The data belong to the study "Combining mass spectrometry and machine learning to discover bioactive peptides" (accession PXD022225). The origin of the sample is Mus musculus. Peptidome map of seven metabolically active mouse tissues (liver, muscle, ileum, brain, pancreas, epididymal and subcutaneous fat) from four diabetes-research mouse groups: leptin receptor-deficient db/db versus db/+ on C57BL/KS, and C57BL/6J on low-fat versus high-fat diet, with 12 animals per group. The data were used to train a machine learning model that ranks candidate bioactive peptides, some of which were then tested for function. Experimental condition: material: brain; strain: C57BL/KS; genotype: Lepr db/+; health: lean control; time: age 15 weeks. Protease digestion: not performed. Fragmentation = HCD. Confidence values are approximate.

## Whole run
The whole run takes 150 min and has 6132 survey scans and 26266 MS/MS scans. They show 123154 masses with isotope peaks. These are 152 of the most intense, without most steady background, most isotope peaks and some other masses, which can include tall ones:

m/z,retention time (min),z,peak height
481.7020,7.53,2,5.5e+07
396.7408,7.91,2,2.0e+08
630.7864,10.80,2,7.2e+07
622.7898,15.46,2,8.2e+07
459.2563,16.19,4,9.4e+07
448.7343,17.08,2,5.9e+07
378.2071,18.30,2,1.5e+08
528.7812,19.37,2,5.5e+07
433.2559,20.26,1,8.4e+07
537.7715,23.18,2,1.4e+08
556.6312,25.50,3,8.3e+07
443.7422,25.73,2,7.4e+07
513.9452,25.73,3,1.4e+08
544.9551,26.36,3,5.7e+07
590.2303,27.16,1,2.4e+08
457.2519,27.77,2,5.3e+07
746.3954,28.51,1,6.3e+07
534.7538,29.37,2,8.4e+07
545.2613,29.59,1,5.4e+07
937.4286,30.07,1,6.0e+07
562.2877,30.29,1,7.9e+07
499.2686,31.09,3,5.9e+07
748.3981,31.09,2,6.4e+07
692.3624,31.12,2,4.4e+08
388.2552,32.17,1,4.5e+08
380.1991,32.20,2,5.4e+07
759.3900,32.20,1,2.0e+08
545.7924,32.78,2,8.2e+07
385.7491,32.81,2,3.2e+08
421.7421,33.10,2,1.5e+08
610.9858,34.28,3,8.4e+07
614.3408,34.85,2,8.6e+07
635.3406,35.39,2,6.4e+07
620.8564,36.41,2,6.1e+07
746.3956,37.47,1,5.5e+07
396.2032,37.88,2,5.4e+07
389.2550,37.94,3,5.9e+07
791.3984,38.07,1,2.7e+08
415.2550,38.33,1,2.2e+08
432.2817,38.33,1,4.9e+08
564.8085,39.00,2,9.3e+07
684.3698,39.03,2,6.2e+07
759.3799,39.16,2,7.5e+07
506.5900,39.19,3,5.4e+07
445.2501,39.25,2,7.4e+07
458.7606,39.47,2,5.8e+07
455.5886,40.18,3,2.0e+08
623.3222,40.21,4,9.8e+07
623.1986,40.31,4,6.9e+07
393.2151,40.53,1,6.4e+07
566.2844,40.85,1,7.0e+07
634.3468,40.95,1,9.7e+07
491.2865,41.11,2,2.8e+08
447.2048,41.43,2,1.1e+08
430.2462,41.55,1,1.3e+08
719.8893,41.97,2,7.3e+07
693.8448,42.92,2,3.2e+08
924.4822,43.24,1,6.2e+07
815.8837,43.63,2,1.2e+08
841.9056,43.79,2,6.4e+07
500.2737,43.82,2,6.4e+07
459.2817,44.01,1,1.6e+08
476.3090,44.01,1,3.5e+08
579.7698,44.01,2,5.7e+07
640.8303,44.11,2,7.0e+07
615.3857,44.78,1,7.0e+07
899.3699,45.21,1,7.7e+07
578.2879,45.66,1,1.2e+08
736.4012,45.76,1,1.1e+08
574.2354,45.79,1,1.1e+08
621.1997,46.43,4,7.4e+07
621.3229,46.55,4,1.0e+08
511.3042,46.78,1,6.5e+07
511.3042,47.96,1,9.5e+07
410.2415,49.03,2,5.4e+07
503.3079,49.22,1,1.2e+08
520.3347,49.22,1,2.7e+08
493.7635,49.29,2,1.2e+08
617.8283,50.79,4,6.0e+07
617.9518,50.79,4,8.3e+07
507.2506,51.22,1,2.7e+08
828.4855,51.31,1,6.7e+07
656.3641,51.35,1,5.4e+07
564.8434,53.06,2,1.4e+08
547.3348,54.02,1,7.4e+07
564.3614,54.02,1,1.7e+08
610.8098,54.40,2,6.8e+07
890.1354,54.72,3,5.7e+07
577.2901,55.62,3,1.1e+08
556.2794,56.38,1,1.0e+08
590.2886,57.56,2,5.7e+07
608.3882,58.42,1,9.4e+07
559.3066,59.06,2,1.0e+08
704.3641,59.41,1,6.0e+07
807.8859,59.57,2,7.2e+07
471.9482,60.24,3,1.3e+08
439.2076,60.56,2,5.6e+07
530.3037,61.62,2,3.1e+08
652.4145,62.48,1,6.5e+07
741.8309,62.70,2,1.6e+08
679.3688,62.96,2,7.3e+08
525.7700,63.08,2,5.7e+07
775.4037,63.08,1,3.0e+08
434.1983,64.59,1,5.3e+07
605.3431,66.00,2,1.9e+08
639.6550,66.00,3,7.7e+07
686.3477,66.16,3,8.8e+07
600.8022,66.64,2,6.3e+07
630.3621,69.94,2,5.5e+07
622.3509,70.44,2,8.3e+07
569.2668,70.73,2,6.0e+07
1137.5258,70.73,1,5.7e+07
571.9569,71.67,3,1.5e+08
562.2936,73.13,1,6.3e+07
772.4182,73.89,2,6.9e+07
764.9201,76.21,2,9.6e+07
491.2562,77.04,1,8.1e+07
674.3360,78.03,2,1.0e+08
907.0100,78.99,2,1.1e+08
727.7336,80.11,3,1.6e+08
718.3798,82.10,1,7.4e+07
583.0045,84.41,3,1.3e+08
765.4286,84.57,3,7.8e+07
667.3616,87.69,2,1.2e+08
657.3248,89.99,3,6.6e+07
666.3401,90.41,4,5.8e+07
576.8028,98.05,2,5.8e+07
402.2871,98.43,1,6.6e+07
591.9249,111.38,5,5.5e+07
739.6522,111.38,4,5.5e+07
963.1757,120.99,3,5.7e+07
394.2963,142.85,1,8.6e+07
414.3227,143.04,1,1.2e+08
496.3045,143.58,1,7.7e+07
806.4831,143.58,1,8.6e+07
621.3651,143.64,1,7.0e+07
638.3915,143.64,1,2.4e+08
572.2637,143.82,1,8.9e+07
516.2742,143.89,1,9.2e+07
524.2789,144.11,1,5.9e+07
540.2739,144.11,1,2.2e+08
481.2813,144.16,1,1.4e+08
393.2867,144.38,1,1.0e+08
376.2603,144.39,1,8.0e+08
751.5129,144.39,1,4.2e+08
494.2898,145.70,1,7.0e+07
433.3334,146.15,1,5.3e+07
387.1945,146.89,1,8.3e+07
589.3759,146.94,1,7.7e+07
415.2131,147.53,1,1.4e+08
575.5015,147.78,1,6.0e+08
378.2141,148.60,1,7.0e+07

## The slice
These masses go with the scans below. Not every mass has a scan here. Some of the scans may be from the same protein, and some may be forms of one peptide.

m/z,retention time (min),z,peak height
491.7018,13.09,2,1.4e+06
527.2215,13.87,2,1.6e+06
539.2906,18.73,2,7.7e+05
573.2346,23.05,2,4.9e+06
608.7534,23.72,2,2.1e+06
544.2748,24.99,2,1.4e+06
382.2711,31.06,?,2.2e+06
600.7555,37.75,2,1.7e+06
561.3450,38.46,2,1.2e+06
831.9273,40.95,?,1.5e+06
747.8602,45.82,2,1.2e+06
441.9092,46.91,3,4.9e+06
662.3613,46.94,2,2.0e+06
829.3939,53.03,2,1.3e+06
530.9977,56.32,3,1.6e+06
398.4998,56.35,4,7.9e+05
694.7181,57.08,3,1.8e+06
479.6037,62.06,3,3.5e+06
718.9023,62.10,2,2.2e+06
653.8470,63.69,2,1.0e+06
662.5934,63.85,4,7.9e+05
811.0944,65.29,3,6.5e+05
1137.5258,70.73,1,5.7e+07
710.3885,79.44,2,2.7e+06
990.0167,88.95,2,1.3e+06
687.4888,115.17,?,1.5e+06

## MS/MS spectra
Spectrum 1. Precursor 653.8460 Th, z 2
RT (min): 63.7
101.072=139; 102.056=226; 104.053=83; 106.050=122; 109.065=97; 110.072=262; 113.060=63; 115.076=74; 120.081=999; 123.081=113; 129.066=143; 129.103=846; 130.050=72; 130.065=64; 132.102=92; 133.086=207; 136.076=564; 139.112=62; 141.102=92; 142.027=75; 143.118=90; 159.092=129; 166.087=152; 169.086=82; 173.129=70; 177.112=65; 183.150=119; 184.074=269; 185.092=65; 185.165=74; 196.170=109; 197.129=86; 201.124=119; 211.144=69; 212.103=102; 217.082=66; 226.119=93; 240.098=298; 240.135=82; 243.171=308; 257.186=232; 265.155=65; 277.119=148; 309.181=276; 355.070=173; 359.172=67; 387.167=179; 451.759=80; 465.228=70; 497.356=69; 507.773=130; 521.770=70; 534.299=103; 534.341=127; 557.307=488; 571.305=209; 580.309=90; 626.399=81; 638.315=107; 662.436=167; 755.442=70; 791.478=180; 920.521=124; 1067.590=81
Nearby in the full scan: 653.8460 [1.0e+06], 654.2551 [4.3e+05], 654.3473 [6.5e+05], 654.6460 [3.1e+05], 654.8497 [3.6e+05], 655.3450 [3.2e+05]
Sequences that fit:
1. (pyro)-QQFEEKRLVF (99%)
Ion assignments:
101.072  immonium Q
102.056  immonium E
120.081  immonium F
166.087  y1
212.103  a2
240.098  b2
265.155  y2
359.172  a3
387.167  b3
451.759  y7-H2O²⁺
465.228  b7²⁺
497.356  internal-KRLV
521.770  b8²⁺
534.299  y8²⁺
534.341  y4
571.305  b9²⁺
662.436  y5
791.478  y6
920.521  y7
1067.590  y8

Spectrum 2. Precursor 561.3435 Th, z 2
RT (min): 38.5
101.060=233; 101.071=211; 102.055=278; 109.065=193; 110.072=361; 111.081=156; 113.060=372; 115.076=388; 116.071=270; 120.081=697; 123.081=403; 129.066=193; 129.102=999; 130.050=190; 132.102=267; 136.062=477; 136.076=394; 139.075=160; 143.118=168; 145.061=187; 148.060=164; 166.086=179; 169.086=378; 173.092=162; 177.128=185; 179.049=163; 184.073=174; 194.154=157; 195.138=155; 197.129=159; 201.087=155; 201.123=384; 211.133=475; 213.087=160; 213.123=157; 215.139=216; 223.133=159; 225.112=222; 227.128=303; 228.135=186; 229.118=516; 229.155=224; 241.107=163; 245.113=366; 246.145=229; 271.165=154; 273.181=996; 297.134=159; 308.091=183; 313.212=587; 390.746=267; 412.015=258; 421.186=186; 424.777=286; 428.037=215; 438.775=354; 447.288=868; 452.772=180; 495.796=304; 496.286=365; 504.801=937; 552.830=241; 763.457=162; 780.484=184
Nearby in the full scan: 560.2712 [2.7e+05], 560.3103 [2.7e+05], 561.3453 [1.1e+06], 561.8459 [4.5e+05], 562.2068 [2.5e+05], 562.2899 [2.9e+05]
Sequences that fit:
1. LDIKRHLNL (95%)
Ion assignments:
110.072  immonium H
132.102  y1
201.123  a2
228.135  y2-H2O
229.118  b2
246.145  y2
390.746  y6²⁺
438.775  b7²⁺
447.288  y7²⁺
495.796  b8²⁺
496.286  y4
504.801  y8²⁺
552.830  precursor-NH3²⁺
763.457  b6
780.484  y6

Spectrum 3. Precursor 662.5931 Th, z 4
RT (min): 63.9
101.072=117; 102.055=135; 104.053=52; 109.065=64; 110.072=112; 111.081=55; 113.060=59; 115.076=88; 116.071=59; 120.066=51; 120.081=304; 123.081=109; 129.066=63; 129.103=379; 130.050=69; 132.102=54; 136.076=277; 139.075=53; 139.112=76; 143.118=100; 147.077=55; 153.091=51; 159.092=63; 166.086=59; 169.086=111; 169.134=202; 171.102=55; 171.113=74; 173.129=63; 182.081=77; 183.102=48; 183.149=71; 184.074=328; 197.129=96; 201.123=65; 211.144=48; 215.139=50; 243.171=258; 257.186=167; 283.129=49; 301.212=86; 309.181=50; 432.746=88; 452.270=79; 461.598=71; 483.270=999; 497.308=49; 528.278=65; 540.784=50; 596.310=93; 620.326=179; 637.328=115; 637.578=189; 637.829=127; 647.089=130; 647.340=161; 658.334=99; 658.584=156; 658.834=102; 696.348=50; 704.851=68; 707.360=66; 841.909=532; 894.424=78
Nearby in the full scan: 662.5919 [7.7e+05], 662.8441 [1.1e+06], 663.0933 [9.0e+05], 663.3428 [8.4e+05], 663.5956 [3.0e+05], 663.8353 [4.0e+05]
Sequences that fit:
1. RELEQAIRGADAQEDLRWFRST (90%)
Ion assignments:
101.072  immonium Q
102.055  y1-H2O
120.066  y1
120.081  immonium F
159.092  immonium W
483.270  y7²⁺
528.278  b4
540.784  y8²⁺
620.326  b11²⁺
658.334  precursor-NH3⁴⁺
658.584  precursor-NH3⁴⁺ 13C
658.834  precursor-NH3⁴⁺ 13C2
696.348  y5
704.851  y11²⁺
707.360  y18³⁺
841.909  b15²⁺

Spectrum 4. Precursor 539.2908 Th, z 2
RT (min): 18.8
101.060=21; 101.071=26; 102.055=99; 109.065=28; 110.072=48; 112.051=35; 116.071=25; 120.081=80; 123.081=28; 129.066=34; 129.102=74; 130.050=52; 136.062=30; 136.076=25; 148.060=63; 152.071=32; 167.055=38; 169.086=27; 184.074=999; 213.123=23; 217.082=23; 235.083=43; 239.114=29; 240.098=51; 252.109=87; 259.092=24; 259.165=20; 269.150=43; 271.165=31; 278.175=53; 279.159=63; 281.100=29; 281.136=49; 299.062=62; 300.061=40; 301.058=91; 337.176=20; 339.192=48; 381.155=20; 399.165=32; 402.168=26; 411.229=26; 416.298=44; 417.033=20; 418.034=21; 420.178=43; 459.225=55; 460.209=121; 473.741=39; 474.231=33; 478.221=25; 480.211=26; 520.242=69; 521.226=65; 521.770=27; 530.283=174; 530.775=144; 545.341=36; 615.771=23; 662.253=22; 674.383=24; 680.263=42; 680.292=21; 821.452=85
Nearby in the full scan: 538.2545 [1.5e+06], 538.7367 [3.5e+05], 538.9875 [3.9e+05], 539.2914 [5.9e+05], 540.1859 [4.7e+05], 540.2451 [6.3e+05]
Sequences that fit:
1. QQFEEKRL (95%)
Ion assignments:
101.071  a1
102.055  immonium E
120.081  immonium F
239.114  b2-H2O
240.098  b2-NH3
411.229  y6²⁺
416.298  y3
473.741  b7²⁺
530.283  precursor-H2O²⁺
530.775  precursor-NH3²⁺
545.341  y4
674.383  y5
821.452  y6

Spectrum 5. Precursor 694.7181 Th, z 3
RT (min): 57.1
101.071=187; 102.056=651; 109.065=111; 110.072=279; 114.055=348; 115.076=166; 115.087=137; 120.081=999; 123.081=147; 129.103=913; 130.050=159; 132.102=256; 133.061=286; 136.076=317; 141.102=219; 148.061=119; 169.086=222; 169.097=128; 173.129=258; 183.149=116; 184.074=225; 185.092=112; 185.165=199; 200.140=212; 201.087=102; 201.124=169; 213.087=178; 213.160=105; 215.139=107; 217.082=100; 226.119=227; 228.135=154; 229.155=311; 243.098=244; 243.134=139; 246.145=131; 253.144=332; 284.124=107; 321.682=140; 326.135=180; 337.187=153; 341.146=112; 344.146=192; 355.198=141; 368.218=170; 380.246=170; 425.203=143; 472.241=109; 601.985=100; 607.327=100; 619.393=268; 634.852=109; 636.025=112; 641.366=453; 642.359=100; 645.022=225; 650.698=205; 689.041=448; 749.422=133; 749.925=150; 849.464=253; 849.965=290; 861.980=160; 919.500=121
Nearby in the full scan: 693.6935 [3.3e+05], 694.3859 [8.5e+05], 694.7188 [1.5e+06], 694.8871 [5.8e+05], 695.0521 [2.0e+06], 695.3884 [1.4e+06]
Sequences that fit:
1. (ac)-AETVADTRRLITKPQNLN (90%)
Ion assignments:
101.071  immonium Q
102.056  immonium E
114.055  b1
133.061  y1
228.135  y2-H2O
243.098  b2
246.145  y2
326.135  b3-H2O
344.146  b3
425.203  b4-H2O
634.852  b11²⁺
689.041  precursor-NH3³⁺
749.422  b13²⁺
749.925  b13²⁺ 13C
861.980  b15²⁺

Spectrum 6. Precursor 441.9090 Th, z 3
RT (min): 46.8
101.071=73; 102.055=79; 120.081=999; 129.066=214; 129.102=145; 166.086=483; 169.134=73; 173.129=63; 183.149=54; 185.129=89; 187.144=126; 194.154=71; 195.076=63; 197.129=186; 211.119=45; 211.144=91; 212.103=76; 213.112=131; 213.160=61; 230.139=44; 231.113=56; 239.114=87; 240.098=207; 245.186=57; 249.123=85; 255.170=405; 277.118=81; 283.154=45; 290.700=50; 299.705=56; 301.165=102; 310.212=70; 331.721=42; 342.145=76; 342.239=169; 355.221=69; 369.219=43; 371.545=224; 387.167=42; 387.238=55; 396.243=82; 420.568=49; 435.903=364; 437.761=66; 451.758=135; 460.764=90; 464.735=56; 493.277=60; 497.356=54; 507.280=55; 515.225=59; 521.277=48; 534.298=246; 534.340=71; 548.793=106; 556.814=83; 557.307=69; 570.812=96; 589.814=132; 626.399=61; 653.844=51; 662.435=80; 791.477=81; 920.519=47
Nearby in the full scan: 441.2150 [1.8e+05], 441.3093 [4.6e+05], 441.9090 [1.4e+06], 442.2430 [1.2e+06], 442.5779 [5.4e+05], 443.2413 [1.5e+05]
Against scan 1, the neutral mass is about 17.03 Da heavier. Recurring here: scan 1's y1, y4, y5, y6, y7 and y8²⁺.
Sequences that fit:
1. QQFEEKRLVF (99%)
Ion assignments:
101.071  a1
102.055  immonium E
120.081  immonium F
166.086  y1
213.160  internal-LV
239.114  b2-H2O
240.098  b2-NH3
249.123  internal-FE-CO
277.118  internal-FE
331.721  y5²⁺
387.167  b3-NH3
387.238  y6-H2O²⁺
396.243  y6²⁺
435.903  precursor-H2O³⁺
451.758  y7-H2O²⁺
460.764  y7²⁺
464.735  b7-H2O²⁺
497.356  internal-KRLV
515.225  b4-H2O
521.277  b8-H2O²⁺
534.298  y8²⁺
534.340  y4
570.812  b9-H2O²⁺
589.814  y9-NH3²⁺
662.435  y5
791.477  y6
920.519  y7

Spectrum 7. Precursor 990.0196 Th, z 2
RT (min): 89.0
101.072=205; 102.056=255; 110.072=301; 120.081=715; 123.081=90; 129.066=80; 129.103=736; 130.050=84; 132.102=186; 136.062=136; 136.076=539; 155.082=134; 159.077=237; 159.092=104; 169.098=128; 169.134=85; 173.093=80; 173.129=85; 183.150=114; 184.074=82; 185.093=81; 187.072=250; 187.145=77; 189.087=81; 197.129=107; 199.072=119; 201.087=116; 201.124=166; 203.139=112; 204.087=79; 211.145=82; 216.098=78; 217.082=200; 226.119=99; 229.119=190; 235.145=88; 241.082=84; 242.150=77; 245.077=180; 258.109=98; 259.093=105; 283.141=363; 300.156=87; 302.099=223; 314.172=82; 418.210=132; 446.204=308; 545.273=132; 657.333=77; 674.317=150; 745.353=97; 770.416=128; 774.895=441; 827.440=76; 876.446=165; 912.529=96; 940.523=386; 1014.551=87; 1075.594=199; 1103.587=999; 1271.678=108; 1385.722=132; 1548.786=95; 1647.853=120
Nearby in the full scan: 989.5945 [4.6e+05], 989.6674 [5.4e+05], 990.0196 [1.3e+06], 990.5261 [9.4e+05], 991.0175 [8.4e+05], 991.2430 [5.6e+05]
Sequences that fit:
1. RLDSGQLGLYPANYVEAI (99%)
Ion assignments:
101.072  immonium Q
102.056  immonium E
132.102  y1
136.076  immonium Y
203.139  y2
283.141  internal-PAN
300.156  internal-VEA
314.172  y3-H2O
446.204  internal-YPAN
545.273  internal-PANYV
657.333  b6
674.317  internal-PANYVE
770.416  b7
774.895  b14²⁺
827.440  b8
876.446  y8
912.529  a9
940.523  b9
1075.594  a10
1103.587  b10
1271.678  b12
1385.722  b13
1548.786  b14
1647.853  b15

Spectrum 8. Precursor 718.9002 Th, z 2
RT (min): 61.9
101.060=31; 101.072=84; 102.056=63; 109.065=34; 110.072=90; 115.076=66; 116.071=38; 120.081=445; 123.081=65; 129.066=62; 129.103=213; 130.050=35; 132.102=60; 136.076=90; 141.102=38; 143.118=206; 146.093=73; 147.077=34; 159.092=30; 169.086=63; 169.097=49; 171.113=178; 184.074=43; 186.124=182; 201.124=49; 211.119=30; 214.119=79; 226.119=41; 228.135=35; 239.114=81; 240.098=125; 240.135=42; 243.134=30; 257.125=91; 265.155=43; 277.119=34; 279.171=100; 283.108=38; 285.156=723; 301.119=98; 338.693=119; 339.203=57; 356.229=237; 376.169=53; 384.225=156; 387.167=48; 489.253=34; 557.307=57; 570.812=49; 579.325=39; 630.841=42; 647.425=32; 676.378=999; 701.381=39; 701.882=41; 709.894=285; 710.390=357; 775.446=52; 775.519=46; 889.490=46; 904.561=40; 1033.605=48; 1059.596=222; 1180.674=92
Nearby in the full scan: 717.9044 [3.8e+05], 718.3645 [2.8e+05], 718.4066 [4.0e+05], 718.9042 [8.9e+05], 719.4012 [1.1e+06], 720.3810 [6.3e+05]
Relative to scan 6, this peptide measures about 113.08 Da heavier. Moved by the same mass: scan 6's y1 to 279.171 (y2 here), y4 to 647.425 (y5 here), y5 to 775.519 (y6 here), y6 to 904.561 (y7 here), y7 to 1033.605 (y8 here).
Sequences that fit:
1. QQFEEKRLVFL (99%)
Ion assignments:
101.072  a1
102.056  immonium E
120.081  immonium F
132.102  y1
239.114  b2-H2O
240.098  b2-NH3
257.125  b2
279.171  y2
387.167  b3-NH3
570.812  b9-H2O²⁺
647.425  y5
709.894  precursor-H2O²⁺
710.390  precursor-NH3²⁺
775.519  y6
904.561  y7
1033.605  y8
1180.674  y9

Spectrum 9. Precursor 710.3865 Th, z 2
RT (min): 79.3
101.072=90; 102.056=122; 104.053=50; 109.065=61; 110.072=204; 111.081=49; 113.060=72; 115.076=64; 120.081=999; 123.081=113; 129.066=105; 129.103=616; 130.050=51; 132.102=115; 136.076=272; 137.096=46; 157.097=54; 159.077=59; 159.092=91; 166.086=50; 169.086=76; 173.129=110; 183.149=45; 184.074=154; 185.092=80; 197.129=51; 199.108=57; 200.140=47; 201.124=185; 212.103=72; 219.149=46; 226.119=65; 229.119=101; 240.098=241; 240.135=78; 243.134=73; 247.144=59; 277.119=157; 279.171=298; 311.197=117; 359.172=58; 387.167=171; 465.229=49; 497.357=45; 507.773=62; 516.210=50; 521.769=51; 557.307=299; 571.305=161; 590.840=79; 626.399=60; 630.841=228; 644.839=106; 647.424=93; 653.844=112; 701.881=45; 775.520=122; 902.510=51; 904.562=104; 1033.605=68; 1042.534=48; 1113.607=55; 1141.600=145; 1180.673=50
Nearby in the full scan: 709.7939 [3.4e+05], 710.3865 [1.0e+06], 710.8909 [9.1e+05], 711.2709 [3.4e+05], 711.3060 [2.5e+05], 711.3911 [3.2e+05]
Against scan 8, the neutral mass is about 17.03 Da lighter. Recurring here: that scan's y1, y2, y5, y6, y7, y8 and y9. Shifted by that mass: that scan's b2 to 240.098.
Sequences that fit:
1. (pyro)-QQFEEKRLVFL (99%)
Ion assignments:
101.072  immonium Q
102.056  immonium E
120.081  immonium F
132.102  y1
212.103  a2
219.149  internal-VF-CO
240.098  b2
247.144  internal-VF
277.119  internal-FE
279.171  y2
359.172  a3
387.167  b3
465.229  b7²⁺
497.357  internal-KRLV
516.210  b4
521.769  b8²⁺
571.305  b9²⁺
590.840  y9²⁺
644.839  b10²⁺
647.424  y5
775.520  y6
904.562  y7
1033.605  y8
1042.534  b8
1113.607  a9
1141.600  b9
1180.673  y9

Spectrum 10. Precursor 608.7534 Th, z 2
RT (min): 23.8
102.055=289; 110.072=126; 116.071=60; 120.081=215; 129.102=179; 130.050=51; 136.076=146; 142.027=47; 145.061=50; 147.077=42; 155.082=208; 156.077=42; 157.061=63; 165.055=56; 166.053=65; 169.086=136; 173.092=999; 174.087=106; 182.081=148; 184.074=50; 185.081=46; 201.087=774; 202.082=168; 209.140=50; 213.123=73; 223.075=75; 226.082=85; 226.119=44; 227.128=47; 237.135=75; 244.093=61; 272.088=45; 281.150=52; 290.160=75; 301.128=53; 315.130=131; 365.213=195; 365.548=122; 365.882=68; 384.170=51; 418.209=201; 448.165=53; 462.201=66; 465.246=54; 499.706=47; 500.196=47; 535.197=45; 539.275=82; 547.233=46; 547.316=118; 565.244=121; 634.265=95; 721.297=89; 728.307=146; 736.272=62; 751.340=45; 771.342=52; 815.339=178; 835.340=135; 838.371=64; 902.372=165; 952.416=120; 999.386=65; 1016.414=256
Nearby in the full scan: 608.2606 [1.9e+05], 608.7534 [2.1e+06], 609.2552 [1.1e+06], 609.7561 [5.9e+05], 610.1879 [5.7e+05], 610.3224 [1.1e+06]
Sequences that fit:
1. AENSSYM(ox)HVY (99%)
Ion assignments:
102.055  immonium E
110.072  immonium H
136.076  immonium Y
173.092  a2
174.087  internal-NS-CO
182.081  y1
184.074  internal-NS-H2O
201.087  b2
202.082  internal-NS
209.140  internal-HV-CO
226.082  internal-EN-H2O
237.135  internal-HV
244.093  internal-EN
281.150  y2
315.130  b3
384.170  internal-M(ox)HV
418.209  y3
448.165  internal-YM(ox)H
499.706  y8-H2O²⁺
500.196  y8-NH3²⁺
535.197  internal-SYM(ox)H
547.233  y4-H2O
565.244  y4
728.307  y5
751.340  y6-CH4SO
815.339  y6
838.371  y7-CH4SO
902.372  y7
952.416  y8-CH4SO
999.386  y8-NH3
1016.414  y8

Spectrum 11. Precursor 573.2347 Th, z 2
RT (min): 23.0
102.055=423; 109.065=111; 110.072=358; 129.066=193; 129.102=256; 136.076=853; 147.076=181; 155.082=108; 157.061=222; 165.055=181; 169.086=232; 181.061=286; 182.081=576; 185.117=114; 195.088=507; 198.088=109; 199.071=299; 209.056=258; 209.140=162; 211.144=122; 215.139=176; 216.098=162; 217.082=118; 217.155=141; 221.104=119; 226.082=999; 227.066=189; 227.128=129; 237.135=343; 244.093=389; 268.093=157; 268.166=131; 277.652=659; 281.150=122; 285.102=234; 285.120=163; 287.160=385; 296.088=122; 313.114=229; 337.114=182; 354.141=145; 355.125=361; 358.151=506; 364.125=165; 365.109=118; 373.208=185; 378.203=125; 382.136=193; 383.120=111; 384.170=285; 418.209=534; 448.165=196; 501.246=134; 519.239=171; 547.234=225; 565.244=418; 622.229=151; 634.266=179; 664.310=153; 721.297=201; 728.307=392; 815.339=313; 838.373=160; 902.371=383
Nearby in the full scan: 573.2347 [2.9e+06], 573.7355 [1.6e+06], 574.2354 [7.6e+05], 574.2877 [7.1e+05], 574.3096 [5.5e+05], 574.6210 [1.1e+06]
Relative to scan 10, this peptide measures about 71.04 Da lighter. The peaks in common include scan 10's y1, y2, y3, y4, y5, y6 and y7. Shifted by that mass: scan 10's b3 to 244.093 (b2 here).
Sequences that fit:
1. ENSSYM(ox)HVY (99%)
Ion assignments:
102.055  a1
110.072  immonium H
136.076  immonium Y
182.081  y1
216.098  a2
226.082  b2-H2O
227.066  b2-NH3
244.093  b2
281.150  y2
313.114  b3-H2O
384.170  internal-M(ox)HV
418.209  y3
448.165  internal-YM(ox)H
501.246  y4-CH4SO
547.234  y4-H2O
565.244  y4
664.310  y5-CH4SO
728.307  y5
815.339  y6
838.373  y7-CH4SO
902.371  y7

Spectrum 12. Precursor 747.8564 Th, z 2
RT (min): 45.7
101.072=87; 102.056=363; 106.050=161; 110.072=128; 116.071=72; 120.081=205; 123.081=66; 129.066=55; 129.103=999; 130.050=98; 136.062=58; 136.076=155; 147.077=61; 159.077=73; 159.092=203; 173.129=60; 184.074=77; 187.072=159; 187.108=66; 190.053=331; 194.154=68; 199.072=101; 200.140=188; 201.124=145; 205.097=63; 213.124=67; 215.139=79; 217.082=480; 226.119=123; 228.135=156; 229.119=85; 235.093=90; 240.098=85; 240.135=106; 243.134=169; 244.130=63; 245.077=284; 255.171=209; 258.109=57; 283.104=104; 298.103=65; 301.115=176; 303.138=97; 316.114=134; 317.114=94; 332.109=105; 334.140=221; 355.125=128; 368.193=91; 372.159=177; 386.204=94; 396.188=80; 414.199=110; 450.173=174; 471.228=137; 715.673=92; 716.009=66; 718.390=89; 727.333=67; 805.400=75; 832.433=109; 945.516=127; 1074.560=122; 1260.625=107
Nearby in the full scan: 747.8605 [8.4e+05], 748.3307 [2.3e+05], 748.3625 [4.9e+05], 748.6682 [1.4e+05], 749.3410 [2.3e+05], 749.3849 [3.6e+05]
Sequences that fit:
1. AKFGSNINLEADES (90%)
Ion assignments:
102.056  immonium E
106.050  y1
120.081  immonium F
200.140  b2
217.082  y2-H2O
235.093  y2
332.109  y3-H2O
718.390  b7
832.433  b8
945.516  b9
1074.560  b10
1260.625  b12

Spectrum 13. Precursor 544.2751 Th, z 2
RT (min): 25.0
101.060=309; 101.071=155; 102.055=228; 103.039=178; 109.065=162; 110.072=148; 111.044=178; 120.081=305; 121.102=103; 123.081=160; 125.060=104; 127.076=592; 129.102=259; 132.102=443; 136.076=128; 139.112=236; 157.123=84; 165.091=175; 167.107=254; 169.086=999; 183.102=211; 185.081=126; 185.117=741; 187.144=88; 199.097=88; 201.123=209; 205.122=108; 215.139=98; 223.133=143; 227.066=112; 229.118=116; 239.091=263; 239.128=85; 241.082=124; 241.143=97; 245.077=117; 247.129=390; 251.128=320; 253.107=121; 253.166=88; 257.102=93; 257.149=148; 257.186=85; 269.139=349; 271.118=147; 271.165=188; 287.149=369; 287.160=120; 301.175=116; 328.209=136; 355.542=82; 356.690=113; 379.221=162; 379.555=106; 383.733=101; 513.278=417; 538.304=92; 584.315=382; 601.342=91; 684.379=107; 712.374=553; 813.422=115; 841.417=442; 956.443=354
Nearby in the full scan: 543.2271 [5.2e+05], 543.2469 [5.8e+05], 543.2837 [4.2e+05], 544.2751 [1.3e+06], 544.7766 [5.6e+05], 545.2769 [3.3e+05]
Sequences that fit:
1. IRGADAQEDL (95%)
Ion assignments:
101.071  immonium Q
102.055  immonium E
132.102  y1
229.118  y2-H2O
247.129  y2
253.166  b2-NH3
356.690  b7²⁺
513.278  b5
584.315  b6
684.379  a7
712.374  b7
813.422  a8
841.417  b8
956.443  b9

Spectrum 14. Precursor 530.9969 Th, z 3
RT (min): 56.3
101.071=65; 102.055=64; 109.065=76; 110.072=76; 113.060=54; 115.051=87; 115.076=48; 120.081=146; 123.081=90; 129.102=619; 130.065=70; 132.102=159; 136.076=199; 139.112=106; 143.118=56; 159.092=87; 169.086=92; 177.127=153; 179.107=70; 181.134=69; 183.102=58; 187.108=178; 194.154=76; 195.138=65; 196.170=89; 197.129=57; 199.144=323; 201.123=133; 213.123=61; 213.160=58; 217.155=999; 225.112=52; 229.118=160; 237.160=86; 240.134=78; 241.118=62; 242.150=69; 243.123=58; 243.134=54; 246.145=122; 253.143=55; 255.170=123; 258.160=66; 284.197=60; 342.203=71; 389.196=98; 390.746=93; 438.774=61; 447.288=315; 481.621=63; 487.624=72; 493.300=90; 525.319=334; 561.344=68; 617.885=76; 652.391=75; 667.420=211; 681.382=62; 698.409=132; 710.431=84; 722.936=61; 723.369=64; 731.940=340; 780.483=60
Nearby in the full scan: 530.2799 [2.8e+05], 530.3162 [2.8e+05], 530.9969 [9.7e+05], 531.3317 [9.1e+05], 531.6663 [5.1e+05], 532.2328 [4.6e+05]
Compared with scan 2, this peptide measures about 469.30 Da heavier. The peaks in common include that scan's y1, y2, y6, y6²⁺ and y7²⁺. Shifted by that mass: scan 2's b2 to 698.409 (b6 here).
Sequences that fit:
1. KEVLLDIKRHLNL (99%)
Ion assignments:
102.055  immonium E
110.072  immonium H
132.102  y1
229.118  y2-NH3
240.134  b2-H2O
241.118  b2-NH3
246.145  y2
342.203  y3-NH3
390.746  y6²⁺
438.774  y7-NH3²⁺
447.288  y7²⁺
525.319  precursor-NH3³⁺
561.344  y9²⁺
617.885  y10²⁺
652.391  y5
667.420  y11²⁺
681.382  b6-NH3
698.409  b6
722.936  y12-H2O²⁺
731.940  y12²⁺
780.483  y6

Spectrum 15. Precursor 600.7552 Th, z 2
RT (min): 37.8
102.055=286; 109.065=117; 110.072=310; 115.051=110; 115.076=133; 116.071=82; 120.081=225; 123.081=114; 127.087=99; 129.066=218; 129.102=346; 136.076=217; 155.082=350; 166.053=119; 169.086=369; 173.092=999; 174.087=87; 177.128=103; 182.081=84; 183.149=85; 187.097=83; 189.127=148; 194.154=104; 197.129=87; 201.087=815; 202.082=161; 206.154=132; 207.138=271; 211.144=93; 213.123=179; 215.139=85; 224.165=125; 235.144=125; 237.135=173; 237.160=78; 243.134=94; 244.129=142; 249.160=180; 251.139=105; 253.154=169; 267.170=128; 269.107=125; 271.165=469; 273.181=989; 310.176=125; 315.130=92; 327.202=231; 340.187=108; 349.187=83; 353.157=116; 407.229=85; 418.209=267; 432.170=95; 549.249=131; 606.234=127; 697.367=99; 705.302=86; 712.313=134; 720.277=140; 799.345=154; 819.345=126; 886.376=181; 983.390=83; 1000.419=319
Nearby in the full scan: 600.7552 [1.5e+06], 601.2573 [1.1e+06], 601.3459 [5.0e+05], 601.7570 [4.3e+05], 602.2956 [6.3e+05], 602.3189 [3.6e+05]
Relative to scan 10, this peptide measures about 16.00 Da lighter. Shared peaks include that scan's b2, b3, y1 and y3. Moved by the same mass: scan 10's y4 to 549.249, y5 to 712.313, y6 to 799.345, y7 to 886.376, y8 to 1000.419.
Sequences that fit:
1. AENSSYMHVY (99%)
Ion assignments:
102.055  immonium E
110.072  immonium H
136.076  immonium Y
173.092  a2
182.081  y1
201.087  b2
315.130  b3
418.209  y3
432.170  internal-YMH
549.249  y4
712.313  y5
799.345  y6
886.376  y7
983.390  y8-NH3
1000.419  y8

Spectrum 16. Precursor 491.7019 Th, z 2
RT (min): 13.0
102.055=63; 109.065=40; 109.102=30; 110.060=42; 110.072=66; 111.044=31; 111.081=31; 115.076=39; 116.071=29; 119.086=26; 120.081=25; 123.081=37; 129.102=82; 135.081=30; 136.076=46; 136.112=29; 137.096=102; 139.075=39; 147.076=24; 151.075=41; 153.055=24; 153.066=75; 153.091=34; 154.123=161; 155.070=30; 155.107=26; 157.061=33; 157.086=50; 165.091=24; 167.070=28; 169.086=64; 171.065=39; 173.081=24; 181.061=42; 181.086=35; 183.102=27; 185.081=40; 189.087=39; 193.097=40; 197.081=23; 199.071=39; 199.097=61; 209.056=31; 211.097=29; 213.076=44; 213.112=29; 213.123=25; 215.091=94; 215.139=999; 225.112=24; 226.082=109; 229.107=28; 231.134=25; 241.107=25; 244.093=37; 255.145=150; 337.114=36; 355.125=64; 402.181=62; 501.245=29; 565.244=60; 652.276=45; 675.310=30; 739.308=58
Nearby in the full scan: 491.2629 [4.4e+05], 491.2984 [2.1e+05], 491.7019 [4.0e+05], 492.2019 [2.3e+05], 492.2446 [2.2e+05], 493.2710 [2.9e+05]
Relative to scan 11, the neutral mass is about 163.07 Da lighter. Recurring here: that scan's b2. Moved by the same mass: that scan's y3 to 255.145 (y2 here), y4 to 402.181 (y3 here), y5 to 565.244 (y4 here), y6 to 652.276 (y5 here), y7 to 739.308 (y6 here).
Sequences that fit:
1. ENSSYM(ox)HV (98%)
Ion assignments:
102.055  a1
110.072  immonium H
136.076  immonium Y
226.082  b2-H2O
244.093  b2
255.145  y2
402.181  y3
501.245  y4-CH4SO
565.244  y4
652.276  y5
675.310  y6-CH4SO
739.308  y6

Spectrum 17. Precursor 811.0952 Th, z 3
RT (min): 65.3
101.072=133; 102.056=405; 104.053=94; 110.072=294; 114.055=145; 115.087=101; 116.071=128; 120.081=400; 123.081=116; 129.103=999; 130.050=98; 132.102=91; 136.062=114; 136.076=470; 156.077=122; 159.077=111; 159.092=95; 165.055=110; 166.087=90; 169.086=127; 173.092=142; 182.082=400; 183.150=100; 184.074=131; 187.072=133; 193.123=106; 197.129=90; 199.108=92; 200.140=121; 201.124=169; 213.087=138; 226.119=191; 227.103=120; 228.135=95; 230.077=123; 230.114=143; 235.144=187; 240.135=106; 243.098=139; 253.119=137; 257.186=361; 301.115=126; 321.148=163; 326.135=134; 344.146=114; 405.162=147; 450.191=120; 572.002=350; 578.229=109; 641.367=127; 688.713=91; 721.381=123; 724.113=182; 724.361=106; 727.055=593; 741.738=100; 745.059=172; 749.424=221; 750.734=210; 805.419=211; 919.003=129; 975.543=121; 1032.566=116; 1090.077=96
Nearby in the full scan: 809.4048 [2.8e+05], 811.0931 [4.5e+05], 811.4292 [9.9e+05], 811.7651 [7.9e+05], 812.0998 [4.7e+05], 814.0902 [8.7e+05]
Compared with scan 5, this peptide measures about 349.13 Da heavier. Recurring here: that scan's b1, b2, b3 and b13²⁺.
Sequences that fit:
1. (ac)-AETVADTRRLITKPQNLNDAY (90%)
Ion assignments:
101.072  immonium Q
102.056  immonium E
114.055  b1
136.076  immonium Y
182.082  y1
243.098  b2
253.119  y2
301.115  internal-NDA
326.135  b3-H2O
344.146  b3
749.424  b13²⁺
805.419  precursor-NH3³⁺
919.003  b16²⁺
975.543  b17²⁺
1032.566  b18²⁺
1090.077  b19²⁺

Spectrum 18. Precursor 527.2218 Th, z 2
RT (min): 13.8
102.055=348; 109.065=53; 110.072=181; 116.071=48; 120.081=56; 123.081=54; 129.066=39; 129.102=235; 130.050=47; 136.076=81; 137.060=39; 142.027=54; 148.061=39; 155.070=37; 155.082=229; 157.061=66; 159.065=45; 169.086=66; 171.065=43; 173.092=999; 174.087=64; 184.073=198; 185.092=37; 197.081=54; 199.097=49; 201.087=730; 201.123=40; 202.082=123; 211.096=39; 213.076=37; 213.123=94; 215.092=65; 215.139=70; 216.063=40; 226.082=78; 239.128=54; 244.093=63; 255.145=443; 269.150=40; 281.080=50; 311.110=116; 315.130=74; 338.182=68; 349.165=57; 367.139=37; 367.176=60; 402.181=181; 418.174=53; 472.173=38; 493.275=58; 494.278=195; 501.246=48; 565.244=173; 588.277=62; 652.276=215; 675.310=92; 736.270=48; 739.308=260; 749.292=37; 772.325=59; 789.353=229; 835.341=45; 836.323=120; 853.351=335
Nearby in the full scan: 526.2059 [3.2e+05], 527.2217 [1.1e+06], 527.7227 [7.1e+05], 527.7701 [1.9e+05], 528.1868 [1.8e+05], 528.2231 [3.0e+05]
Relative to scan 16, the neutral mass is about 71.04 Da heavier. Shared peaks include that scan's y2, y3, y4, y5 and y6. Shifted by that mass: scan 16's b2 to 315.130 (b3 here).
Sequences that fit:
1. AENSSYM(ox)HV (99%)
Ion assignments:
102.055  immonium E
110.072  immonium H
136.076  immonium Y
173.092  a2
174.087  internal-NS-CO
184.073  internal-NS-H2O
201.087  b2
202.082  internal-NS
226.082  internal-EN-H2O
244.093  internal-EN
255.145  y2
315.130  b3
338.182  y3-CH4SO
402.181  y3
418.174  y7-H2O²⁺
501.246  y4-CH4SO
565.244  y4
588.277  y5-CH4SO
652.276  y5
675.310  y6-CH4SO
739.308  y6
789.353  y7-CH4SO
835.341  y7-H2O
836.323  y7-NH3
853.351  y7

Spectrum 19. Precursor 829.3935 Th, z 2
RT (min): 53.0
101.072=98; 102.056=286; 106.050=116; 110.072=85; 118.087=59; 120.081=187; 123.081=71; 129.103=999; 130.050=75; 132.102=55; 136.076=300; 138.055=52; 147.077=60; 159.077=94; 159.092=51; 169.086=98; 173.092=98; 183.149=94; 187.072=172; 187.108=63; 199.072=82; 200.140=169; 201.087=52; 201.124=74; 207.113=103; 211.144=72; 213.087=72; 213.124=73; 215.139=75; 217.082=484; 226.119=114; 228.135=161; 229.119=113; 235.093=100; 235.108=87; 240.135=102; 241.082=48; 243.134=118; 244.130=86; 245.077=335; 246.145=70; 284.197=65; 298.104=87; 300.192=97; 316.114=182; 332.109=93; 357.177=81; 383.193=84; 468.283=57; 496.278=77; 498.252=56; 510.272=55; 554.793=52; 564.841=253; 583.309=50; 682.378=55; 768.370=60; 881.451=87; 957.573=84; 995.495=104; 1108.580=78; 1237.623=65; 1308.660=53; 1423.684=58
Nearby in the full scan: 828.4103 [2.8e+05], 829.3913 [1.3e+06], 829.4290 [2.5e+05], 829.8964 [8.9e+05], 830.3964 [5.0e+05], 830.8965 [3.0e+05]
Relative to scan 12, this peptide measures about 163.07 Da heavier. Shared peaks include scan 12's y1 and y2. Moved by the same mass: that scan's b7 to 881.451 (b8 here), b8 to 995.495 (b9 here), b9 to 1108.580 (b10 here), b10 to 1237.623 (b11 here), b12 to 1423.684 (b13 here).
Sequences that fit:
1. YAKFGSNINLEADES (99%)
Ion assignments:
102.056  immonium E
106.050  y1
120.081  immonium F
136.076  immonium Y
207.113  a2
217.082  y2-H2O
235.093  y2
235.108  b2
298.104  internal-EAD-H2O
316.114  internal-EAD
332.109  y3-H2O
357.177  internal-NLE
498.252  b9²⁺
510.272  b4
554.793  b10²⁺
768.370  b7
881.451  b8
995.495  b9
1108.580  b10
1237.623  b11
1308.660  b12
1423.684  b13

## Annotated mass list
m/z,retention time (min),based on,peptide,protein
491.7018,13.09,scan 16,ENSSYM(ox)HV,Pacsin1
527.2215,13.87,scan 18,AENSSYM(ox)HV,Pacsin1
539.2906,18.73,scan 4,QQFEEKRL,Pacsin1 (or a close relative)
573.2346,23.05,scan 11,ENSSYM(ox)HVY,Pacsin1
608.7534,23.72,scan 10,AENSSYM(ox)HVY,Pacsin1
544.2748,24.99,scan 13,IRGADAQEDL,Pacsin1
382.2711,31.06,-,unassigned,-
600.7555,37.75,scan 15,AENSSYMHVY,Pacsin1
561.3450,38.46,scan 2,LDIKRHLNL,Pacsin1
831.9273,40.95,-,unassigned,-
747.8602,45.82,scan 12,AKFGSNINLEADES,Pfdn4
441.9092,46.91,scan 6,QQFEEKRLVF,Pacsin1
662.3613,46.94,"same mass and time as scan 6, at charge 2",QQFEEKRLVF,Pacsin1
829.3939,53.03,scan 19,YAKFGSNINLEADES,Pfdn4
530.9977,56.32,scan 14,KEVLLDIKRHLNL,Pacsin1
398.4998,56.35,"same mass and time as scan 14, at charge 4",KEVLLDIKRHLNL,Pacsin1
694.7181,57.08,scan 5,(ac)-AETVADTRRLITKPQNLN,Snx3
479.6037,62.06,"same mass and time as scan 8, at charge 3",QQFEEKRLVFL,Pacsin1
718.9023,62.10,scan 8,QQFEEKRLVFL,Pacsin1
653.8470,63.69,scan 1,(pyro)-QQFEEKRLVF,Pacsin1
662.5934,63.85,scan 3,RELEQAIRGADAQEDLRWFRST,Pacsin1
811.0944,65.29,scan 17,(ac)-AETVADTRRLITKPQNLNDAY,Snx3
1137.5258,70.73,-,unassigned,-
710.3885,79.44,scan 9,(pyro)-QQFEEKRLVFL,Pacsin1
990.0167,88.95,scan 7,RLDSGQLGLYPANYVEAI,Pacsin1
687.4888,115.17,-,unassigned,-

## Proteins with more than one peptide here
- Scans 1, 2, 3, 4, 6, 7, 8, 9, 10, 11, 13, 14, 15, 16 and 18: 12 peptides of Protein kinase C and casein kinase substrate in neurons protein 1 (Pacsin1, Q61644). These scans cover residues 232-287 and 424-441 of its 441 residues. 1 of the peptides could also come from a close relative.
- Scans 5 and 17: 2 peptides of Sorting nexin-3 (Snx3, O70492). These scans cover residues 2-22 of its 162 residues.
- Scans 12 and 19: 2 peptides of Prefoldin subunit 4 (Pfdn4, Q3UWL8). These scans cover residues 120-134 of its 134 residues.